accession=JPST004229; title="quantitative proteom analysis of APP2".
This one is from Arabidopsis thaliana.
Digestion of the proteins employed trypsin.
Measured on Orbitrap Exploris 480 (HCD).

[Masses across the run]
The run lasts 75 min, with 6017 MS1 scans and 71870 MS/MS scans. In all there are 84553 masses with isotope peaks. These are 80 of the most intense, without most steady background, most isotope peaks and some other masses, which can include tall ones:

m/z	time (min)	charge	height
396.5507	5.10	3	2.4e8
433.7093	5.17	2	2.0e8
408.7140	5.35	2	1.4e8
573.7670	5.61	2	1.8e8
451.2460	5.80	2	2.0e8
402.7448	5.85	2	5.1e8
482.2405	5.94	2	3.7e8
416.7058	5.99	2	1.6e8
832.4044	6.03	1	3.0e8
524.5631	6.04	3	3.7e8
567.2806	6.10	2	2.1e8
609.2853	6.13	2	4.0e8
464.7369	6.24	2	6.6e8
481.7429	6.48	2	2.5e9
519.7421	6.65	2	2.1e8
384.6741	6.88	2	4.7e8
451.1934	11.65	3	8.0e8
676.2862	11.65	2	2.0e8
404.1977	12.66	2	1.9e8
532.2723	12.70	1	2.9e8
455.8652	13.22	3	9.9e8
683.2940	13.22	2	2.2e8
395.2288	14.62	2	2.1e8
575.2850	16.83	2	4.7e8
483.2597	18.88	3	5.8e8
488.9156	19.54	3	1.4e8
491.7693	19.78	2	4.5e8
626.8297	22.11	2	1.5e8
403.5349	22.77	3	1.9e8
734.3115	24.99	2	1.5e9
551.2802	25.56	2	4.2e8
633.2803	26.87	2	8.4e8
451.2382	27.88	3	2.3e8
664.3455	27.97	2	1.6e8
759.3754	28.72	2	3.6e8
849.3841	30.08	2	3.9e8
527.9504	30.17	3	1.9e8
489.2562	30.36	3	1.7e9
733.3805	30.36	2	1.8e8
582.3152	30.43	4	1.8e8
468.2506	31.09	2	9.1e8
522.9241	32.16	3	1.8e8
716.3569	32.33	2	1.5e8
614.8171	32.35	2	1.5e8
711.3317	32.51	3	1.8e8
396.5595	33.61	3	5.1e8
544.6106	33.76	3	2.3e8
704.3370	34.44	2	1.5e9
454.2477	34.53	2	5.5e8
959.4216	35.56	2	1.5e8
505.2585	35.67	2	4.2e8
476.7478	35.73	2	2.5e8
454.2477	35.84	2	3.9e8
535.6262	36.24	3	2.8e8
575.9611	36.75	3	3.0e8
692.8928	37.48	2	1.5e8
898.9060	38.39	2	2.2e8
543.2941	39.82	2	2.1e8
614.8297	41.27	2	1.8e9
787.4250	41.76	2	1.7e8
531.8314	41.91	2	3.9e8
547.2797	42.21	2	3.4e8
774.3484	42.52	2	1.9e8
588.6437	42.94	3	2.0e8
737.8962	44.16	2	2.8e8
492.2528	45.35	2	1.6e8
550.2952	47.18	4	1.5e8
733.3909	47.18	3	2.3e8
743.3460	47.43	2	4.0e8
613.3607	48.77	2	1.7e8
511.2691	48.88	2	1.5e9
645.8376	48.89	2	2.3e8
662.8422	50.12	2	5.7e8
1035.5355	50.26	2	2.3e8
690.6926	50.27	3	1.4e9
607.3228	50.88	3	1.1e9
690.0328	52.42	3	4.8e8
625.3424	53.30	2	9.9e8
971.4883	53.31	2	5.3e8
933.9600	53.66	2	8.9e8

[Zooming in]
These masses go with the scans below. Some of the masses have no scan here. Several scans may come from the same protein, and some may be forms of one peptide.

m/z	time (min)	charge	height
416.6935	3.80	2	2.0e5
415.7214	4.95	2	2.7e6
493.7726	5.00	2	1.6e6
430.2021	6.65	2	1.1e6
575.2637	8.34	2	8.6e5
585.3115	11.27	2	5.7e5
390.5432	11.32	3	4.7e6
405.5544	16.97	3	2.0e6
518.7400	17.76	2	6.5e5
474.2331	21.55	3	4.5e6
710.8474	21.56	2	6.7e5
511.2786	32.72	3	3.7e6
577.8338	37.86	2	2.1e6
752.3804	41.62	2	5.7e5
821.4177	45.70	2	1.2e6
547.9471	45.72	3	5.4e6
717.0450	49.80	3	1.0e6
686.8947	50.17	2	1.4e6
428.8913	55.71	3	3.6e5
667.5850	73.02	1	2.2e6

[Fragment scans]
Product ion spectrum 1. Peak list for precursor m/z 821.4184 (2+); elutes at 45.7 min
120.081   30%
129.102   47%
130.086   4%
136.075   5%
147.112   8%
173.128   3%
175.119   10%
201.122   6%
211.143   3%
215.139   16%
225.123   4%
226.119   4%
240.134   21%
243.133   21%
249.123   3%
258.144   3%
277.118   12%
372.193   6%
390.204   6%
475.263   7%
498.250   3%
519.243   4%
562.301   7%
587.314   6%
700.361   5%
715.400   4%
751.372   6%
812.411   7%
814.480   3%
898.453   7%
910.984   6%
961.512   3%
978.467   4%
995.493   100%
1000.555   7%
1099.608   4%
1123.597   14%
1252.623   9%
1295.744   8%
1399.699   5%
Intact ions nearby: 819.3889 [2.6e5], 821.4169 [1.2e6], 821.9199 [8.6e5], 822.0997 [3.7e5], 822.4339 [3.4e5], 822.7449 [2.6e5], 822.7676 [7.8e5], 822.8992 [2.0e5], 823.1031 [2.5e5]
Interpretation: ELFEKPFFESVNR
Match confidence: confident, 99%
Fragment annotation: Imm-F (120.081), y1 (175.119), a2 (215.139), b2-18 (225.123), int(EK-18) (240.134), b2 (243.133), int(FE-28) (249.123), int(EK) (258.144), int(FE) (277.118), b3-18 (372.193), b3 (390.204), y4 (475.263), y8(2+) (498.250), b4 (519.243), y9(2+) (562.301), y11(2+) (700.361), y6 (751.372), precursor-18(2+) (812.411), y7 (898.453), y8-17 (978.467), y8 (995.493), y9 (1123.597), y10 (1252.623), y11 (1399.699)
Likely also present: VENTVTPQADNPVVWVKPVTDR/3 at m/z 822.10, with y5 (587.314), y7 (814.480), y8 (1000.555), y11 (1295.744)

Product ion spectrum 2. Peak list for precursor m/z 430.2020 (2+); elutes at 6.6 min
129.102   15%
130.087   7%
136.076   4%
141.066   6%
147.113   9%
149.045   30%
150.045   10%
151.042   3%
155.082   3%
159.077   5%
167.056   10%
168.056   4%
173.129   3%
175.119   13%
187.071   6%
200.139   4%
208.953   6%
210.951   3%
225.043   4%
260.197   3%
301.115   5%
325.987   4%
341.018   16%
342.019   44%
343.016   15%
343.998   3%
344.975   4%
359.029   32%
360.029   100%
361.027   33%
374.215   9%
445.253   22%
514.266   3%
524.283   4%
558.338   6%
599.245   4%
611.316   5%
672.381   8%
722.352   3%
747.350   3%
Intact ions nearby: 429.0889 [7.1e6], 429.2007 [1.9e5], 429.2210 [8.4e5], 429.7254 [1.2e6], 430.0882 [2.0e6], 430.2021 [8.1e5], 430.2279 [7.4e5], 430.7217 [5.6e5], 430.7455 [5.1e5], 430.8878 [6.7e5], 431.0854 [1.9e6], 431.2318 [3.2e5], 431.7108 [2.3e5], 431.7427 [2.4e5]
Interpretation: M[+15.9949]TSSYVR
Match confidence: fairly confident, 90%
Fragment annotation: Imm-Y (136.076), y1 (175.119), y4 (524.283), y5 (611.316)

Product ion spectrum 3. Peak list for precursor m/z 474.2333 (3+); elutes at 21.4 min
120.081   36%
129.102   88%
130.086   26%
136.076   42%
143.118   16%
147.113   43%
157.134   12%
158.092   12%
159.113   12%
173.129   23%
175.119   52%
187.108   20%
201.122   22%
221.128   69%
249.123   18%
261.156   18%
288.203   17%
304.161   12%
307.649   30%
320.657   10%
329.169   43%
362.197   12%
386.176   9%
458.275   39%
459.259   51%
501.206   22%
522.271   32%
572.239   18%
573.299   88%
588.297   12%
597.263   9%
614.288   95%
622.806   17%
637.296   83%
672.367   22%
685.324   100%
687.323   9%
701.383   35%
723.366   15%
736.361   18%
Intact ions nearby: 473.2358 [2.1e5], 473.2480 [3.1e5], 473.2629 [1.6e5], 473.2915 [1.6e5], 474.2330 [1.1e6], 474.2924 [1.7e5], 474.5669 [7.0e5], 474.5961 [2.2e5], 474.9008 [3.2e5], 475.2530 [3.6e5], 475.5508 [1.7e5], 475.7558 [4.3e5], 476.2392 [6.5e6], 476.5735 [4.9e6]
Interpretation: IDRNDAVDSM[+15.9949]LR
Match confidence: confident, 99%
Fragment annotation: y1-17 (158.092), y1 (175.119), a2 (201.122), y2 (288.203), b5(2+) (307.649), int(DRN) (386.176), int(DRND) (501.206), y4 (522.271), y5-64 (573.299), b5-17 (597.263), b5 (614.288), y5 (637.296), y6-64 (672.367), b6 (685.324), y6 (736.361)

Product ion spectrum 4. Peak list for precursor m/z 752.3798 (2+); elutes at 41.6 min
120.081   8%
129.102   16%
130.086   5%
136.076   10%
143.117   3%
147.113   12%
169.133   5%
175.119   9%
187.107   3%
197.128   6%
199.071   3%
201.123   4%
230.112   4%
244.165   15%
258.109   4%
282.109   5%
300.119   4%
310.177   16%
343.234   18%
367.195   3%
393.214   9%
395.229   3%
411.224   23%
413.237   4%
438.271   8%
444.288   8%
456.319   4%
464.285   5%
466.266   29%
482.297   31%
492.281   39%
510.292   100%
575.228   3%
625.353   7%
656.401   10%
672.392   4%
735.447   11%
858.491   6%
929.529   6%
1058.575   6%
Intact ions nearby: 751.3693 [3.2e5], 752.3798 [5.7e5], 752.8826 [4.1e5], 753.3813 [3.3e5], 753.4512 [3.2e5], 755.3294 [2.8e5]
Interpretation: [+42.0106]-SSTQEASVTDLPVK
Match confidence: confident, 99%
Fragment annotation: y1-18 (129.102), y1-17 (130.086), y1 (147.113), b2-18 (199.071), b3-18 (300.119), y3 (343.234), y4 (456.319), b5 (575.228), y6 (672.392), y8 (858.491), y9 (929.529), y10 (1058.575)

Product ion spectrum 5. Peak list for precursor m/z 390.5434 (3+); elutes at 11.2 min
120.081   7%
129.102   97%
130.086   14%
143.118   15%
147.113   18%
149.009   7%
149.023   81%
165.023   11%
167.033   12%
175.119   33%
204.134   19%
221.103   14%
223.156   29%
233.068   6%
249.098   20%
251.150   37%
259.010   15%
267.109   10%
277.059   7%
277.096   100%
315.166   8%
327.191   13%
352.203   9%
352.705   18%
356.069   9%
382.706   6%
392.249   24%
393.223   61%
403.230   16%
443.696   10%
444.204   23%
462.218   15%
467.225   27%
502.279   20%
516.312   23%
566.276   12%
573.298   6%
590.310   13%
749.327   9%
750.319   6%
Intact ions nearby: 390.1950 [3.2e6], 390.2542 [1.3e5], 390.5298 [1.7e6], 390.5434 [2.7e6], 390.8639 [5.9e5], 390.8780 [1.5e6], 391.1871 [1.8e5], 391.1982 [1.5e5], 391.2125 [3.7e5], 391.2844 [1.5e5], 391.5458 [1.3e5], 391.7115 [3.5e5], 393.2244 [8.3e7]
Interpretation: HLTDLKEEGK
Match confidence: confident, 99%
Fragment annotation: y1-18 (129.102), y1-17 (130.086), y1 (147.113), y2 (204.134), a2 (223.156), b2 (251.150), y3-18 (315.166), y4-18 (444.204), y4 (462.218), b4 (467.225), y5 (590.310)

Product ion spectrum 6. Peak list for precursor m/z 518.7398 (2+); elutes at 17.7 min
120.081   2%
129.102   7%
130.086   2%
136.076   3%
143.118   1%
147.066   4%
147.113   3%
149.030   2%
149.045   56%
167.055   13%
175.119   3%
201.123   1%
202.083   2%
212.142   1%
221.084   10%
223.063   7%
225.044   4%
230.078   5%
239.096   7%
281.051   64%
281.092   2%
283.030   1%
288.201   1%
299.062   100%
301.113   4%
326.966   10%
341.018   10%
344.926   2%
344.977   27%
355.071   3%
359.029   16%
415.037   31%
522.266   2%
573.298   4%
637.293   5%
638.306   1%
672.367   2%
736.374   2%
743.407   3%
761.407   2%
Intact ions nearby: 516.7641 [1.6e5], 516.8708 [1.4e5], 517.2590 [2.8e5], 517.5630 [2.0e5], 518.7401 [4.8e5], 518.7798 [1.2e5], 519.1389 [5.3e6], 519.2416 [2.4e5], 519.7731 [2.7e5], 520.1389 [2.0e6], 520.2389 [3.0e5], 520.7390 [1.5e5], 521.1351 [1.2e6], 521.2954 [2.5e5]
Against scan 3, the neutral mass is about 384.21 Da lighter. Recurring here: that scan's y1, y2, y4 and y5. Moved by the same mass: that scan's b5 to 230.078 (b2 here), b6 to 301.113 (b3 here).
Interpretation: NDAVDSM[+15.9949]LR
Match confidence: fairly confident, 90%
Fragment annotation: y1 (175.119), a2 (202.083), b2 (230.078), y2 (288.201), b3 (301.113), y4 (522.266), y5-64 (573.298), y5 (637.293), y6-64 (672.367)

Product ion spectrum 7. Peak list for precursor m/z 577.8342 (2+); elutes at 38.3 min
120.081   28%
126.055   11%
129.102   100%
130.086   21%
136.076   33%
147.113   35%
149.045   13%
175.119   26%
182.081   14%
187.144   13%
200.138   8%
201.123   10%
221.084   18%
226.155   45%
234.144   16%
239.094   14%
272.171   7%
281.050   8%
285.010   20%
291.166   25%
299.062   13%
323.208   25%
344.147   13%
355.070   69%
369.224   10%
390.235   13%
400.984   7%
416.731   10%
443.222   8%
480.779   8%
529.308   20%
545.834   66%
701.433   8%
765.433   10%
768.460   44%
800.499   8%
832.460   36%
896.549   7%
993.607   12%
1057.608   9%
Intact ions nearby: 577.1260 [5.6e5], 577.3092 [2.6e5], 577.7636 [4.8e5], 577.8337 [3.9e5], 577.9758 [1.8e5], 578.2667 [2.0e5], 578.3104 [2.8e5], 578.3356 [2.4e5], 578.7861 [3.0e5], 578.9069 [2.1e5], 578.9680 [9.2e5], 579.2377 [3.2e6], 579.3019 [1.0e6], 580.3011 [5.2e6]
Interpretation: PPKPM[+15.9949]VVVGSK
Match confidence: confident, 98%
Fragment annotation: y1-18 (129.102), y1-17 (130.086), y1 (147.113), y2 (234.144), y3 (291.166), b3 (323.208), y4 (390.235), y8(2+) (416.731), y9(2+) (480.779), y10(2+) (529.308), precursor-64(2+) (545.834), b7-64 (701.433), b7 (765.433), y8-64 (768.460), b8-64 (800.499), y8 (832.460), y10-64 (993.607), y10 (1057.608)

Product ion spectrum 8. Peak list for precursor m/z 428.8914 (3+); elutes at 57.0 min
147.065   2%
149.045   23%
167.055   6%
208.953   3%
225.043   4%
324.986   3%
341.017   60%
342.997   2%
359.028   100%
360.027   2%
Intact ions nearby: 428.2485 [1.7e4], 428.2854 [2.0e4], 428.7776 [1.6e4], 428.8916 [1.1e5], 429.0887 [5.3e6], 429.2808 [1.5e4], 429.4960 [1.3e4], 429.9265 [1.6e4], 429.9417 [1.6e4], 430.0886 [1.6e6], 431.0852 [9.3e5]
Interpretation: unassigned

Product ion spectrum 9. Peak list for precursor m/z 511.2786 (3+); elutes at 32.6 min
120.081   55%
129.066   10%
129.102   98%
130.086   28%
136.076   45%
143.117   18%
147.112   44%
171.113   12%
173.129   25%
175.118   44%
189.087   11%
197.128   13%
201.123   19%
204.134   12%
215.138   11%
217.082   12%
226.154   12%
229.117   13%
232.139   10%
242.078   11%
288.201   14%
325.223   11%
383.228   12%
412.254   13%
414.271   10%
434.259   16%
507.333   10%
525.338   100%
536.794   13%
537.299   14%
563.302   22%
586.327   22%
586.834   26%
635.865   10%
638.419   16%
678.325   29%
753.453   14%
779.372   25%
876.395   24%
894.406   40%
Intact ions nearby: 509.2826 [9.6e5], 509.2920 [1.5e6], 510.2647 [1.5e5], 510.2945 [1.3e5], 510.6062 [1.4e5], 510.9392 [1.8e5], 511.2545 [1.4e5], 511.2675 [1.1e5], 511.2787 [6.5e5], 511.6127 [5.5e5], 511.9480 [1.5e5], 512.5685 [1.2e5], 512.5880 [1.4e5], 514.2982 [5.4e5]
Interpretation: KPVSLIDTDESSIK
Match confidence: confident, 99%
Fragment annotation: y1-18 (129.102), y1-17 (130.086), y1 (147.112), int(SL-28) (173.129), int(DT-28) (189.087), int(PV) (197.128), int(SL) (201.123), int(DT) (217.082), b2 (226.154), int(ID) (229.117), b3 (325.223), b4 (412.254), y4 (434.259), b5-18 (507.333), b5 (525.338), y5 (563.302), b6 (638.419), y6 (678.325), b7 (753.453), y7 (779.372), y8-18 (876.395), y8 (894.406)

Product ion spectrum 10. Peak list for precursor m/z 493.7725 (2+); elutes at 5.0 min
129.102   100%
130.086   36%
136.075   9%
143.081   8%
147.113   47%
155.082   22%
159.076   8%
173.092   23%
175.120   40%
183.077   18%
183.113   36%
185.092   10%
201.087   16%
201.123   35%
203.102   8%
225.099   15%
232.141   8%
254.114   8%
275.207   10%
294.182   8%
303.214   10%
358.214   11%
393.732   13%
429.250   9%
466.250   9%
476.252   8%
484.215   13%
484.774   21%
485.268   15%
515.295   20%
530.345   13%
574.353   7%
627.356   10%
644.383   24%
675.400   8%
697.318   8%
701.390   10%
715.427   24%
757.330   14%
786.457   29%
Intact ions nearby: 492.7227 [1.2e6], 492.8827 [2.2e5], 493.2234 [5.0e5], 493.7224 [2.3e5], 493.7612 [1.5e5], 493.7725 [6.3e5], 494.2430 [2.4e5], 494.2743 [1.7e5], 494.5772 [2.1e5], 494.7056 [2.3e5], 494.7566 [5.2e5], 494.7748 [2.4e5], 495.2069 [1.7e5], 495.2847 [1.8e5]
Interpretation: EAAANNLKR
Match confidence: confident, 99%
Fragment annotation: a2 (173.092), y1 (175.120), b2-18 (183.077), b2 (201.087), b3-18 (254.114), y2 (303.214), y6(2+) (358.214), y7(2+) (393.732), y8(2+) (429.250), precursor-18(2+) (484.774), y4 (530.345), y5-17 (627.356), y5 (644.383), y6 (715.427), y7 (786.457)

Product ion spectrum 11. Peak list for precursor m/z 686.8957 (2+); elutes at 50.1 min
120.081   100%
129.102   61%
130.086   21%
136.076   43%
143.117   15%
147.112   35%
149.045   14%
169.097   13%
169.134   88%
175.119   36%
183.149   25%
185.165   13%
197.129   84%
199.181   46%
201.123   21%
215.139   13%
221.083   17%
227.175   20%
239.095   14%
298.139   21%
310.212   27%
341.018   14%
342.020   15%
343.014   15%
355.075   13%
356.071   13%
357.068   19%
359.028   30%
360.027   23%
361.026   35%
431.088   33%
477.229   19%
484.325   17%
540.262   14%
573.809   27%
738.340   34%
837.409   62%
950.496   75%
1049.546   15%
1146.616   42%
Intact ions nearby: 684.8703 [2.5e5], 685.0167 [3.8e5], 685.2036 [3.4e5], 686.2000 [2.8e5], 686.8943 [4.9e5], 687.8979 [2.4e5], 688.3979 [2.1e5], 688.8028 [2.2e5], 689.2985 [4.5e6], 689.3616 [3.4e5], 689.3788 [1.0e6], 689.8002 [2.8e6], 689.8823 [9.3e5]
Interpretation: ILPVIVNFSQDK
Match confidence: confident, 99%
Fragment annotation: Imm-F (120.081), y1-18 (129.102), y1-17 (130.086), y1 (147.112), int(PV-28) (169.134), int(PV) (197.129), a2 (199.181), b2 (227.175), int(LPV) (310.212), y4 (477.229), y10(2+) (573.809), y6 (738.340), y7 (837.409), y8 (950.496), y9 (1049.546), y10 (1146.616)

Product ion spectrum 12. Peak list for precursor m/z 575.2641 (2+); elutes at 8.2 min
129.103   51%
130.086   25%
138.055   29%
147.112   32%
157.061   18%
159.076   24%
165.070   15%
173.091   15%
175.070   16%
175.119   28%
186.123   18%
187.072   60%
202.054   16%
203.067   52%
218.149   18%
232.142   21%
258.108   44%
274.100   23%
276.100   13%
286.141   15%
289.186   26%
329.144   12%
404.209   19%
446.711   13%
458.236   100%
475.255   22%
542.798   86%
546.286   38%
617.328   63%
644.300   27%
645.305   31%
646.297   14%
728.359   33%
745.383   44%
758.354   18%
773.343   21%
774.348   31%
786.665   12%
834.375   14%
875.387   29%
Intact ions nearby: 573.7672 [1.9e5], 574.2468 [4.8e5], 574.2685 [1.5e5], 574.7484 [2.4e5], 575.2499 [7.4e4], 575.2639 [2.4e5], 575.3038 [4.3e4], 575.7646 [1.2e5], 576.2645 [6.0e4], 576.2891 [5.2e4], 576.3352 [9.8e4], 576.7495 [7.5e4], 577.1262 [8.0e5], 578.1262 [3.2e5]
Interpretation: GEAM[+15.9949]QAAADAAK
Match confidence: confident, 99%
Fragment annotation: y1-18 (129.103), y1-17 (130.086), y1 (147.112), a2 (159.076), b2 (187.072), y2 (218.149), b3 (258.108), int(M[+15.9949]Q) (276.100), y3 (289.186), int(AAAD) (329.144), y4 (404.209), y9(2+) (446.711), y5 (475.255), y6 (546.286), y7 (617.328), y8-17 (728.359), y8 (745.383), y9-17 (875.387)
Likely also present: SDATEADPEGR/2 at m/z 574.25, with y1 (175.119), b2 (203.067), y2 (232.142), b3 (274.100), y4 (458.236), y6 (644.300), y7 (773.343)

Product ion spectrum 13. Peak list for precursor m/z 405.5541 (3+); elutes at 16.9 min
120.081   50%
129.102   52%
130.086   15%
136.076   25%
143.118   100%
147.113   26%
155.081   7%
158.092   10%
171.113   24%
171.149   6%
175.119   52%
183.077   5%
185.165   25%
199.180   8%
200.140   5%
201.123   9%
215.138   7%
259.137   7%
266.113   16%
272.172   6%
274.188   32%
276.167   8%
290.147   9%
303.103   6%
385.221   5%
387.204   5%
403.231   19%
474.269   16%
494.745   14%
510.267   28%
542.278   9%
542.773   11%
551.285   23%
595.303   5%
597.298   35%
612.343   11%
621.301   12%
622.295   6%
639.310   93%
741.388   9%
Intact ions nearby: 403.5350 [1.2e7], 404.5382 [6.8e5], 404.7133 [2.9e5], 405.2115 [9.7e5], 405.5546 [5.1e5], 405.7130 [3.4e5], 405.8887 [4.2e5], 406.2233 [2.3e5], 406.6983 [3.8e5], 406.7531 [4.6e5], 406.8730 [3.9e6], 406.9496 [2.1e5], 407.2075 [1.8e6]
Interpretation: LLRDNEAEVR
Match confidence: confident, 99%
Fragment annotation: y1-17 (158.092), y1 (175.119), a2 (199.180), y2 (274.188), y3-18 (385.221), y3 (403.231), y4 (474.269), y8(2+) (494.745), y9-18(2+) (542.278), y9-17(2+) (542.773), y9(2+) (551.285), b5 (612.343), b6 (741.388)

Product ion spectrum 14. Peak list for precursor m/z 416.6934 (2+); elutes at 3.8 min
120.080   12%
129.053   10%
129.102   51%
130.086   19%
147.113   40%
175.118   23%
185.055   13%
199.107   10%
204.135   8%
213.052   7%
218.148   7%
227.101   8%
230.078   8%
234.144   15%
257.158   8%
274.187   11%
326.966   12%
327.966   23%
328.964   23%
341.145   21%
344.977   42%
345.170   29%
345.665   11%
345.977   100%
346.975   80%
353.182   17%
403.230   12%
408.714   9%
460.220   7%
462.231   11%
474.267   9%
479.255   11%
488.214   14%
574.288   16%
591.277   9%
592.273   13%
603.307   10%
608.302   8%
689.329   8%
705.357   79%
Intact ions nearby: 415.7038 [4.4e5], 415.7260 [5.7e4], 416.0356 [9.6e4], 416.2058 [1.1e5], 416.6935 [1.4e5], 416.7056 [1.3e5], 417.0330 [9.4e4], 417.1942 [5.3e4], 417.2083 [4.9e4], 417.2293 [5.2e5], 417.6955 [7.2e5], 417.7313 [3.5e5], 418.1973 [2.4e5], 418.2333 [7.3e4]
Relative to scan 13, the neutral mass is about 382.27 Da lighter. The peaks in common include that scan's y1, y2, y3 and y4. Moved by the same mass: scan 13's b5 to 230.078 (b2 here).
Interpretation: DNEAEVR
Match confidence: fairly confident, 90%
Fragment annotation: y1 (175.118), b2-17 (213.052), b2 (230.078), y2-17 (257.158), y2 (274.187), y3 (403.230), y4 (474.267), y5 (603.307)

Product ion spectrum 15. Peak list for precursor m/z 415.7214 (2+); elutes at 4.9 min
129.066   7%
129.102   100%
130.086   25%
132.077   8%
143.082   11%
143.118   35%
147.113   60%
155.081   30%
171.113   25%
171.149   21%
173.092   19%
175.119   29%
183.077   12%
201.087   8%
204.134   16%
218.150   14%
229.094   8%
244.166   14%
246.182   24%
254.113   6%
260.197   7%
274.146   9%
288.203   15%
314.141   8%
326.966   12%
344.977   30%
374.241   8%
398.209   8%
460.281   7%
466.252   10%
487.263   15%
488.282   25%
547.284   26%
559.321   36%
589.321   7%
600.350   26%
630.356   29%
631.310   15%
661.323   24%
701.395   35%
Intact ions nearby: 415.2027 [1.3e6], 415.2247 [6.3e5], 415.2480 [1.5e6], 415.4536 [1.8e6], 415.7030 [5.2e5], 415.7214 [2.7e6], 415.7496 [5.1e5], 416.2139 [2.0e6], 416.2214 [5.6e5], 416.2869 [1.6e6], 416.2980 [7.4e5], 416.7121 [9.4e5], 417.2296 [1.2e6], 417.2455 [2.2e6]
Relative to scan 10, the neutral mass is about 156.10 Da lighter. Recurring here: that scan's b2. Moved by the same mass: scan 10's y2 to 147.113 (y1 here), y4 to 374.241 (y3 here), y5 to 488.282 (y4 here), y6 to 559.321 (y5 here), y7 to 630.356 (y6 here).
Interpretation: EAAANNLK
Match confidence: confident, 99%
Fragment annotation: y1-18 (129.102), y1-17 (130.086), y1 (147.113), a2 (173.092), b2-18 (183.077), b2 (201.087), b3-18 (254.113), y2 (260.197), y3 (374.241), y4 (488.282), y5 (559.321), y6 (630.356), y7 (701.395)

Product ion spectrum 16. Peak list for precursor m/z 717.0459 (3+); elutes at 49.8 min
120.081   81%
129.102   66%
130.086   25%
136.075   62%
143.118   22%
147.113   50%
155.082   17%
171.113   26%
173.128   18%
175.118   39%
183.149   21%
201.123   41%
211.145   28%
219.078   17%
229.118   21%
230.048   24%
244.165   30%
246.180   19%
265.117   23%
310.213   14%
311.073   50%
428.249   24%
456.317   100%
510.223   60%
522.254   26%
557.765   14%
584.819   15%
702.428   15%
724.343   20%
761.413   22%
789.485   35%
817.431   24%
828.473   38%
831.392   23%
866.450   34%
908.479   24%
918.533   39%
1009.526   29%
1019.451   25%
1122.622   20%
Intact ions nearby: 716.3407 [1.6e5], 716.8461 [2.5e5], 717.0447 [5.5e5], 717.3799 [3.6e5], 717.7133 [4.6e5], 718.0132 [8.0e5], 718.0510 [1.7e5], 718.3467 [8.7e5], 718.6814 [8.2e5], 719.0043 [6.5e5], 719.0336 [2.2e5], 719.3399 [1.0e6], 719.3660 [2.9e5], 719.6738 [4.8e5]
Interpretation: IGSQM[+15.9949]KENDLVESFVPLVK
Match confidence: fairly confident, 90%
Fragment annotation: Imm-F (120.081), y1-18 (129.102), y1-17 (130.086), a2 (143.118), y1 (147.113), b2 (171.113), int(PL-28) (183.149), int(DL-28) (201.123), int(PL) (211.145), int(DL) (229.118), y2 (246.180), int(VPL) (310.213), y4 (456.317), b9(2+) (510.223), b10-18(2+) (557.765), b13(2+) (724.343), y7 (789.485), y8 (918.533), y18-18(2+) (1009.526), b9 (1019.451)

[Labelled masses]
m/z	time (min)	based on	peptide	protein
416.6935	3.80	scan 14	DNEAEVR	PP2AA1 (or a close relative)
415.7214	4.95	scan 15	EAAANNLK	PP2AA1 (or a close relative)
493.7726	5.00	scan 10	EAAANNLKR	PP2AA1 (or a close relative)
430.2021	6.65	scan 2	M[+15.9949]TSSYVR	hypothetical protein (A0A7G2EEC1)
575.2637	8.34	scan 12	GEAM[+15.9949]QAAADAAK	EMBRYO DEFECTIVE 3147 (Q8RU07)
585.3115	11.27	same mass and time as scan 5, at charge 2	HLTDLKEEGK	hypothetical protein (A0A7G2EEC1)
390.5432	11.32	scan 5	HLTDLKEEGK	hypothetical protein (A0A7G2EEC1)
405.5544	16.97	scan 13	LLRDNEAEVR	PP2AA1 (or a close relative)
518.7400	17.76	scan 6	NDAVDSM[+15.9949]LR	hypothetical protein (A0A7G2EEC1)
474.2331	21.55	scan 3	IDRNDAVDSM[+15.9949]LR	hypothetical protein (A0A7G2EEC1)
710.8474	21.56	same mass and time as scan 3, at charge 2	IDRNDAVDSM[+15.9949]LR	hypothetical protein (A0A7G2EEC1)
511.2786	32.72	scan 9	KPVSLIDTDESSIK	SPDSYN2
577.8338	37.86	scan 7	PPKPM[+15.9949]VVVGSK	RPS16-1
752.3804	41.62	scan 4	[+42.0106]-SSTQEASVTDLPVK	SPDSYN2
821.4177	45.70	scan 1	ELFEKPFFESVNR	SPDSYN2
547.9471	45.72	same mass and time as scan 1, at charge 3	ELFEKPFFESVNR	SPDSYN2
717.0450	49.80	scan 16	IGSQM[+15.9949]KENDLVESFVPLVK	PP2AA1
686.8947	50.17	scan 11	ILPVIVNFSQDK	PP2AA1 (or a close relative)
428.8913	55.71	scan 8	unlabelled	-
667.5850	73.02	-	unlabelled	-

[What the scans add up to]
- Scans 1, 4 and 9: 3 peptides of Spermidine synthase 2 (SPDSYN2, O48661). These scans cover residues 2-15, 215-227 and 295-308 of its 340 residues.
- Scans 2, 3, 5 and 6: 4 peptides of hypothetical protein (AT9943_LOCUS7852, A0A7G2EEC1). These scans cover residues 75-86, 140-146 and 182-191 of its 2252 residues.
- Scans 10, 11, 13, 14, 15 and 16: 6 peptides of Serine/threonine-protein phosphatase 2A 65 kDa regulatory subunit A alpha isoform (PP2AA1, Q38845). These scans cover residues 113-131, 242-253, 288-297 and 454-462 of its 588 residues. 5 of the peptides could also come from a close relative.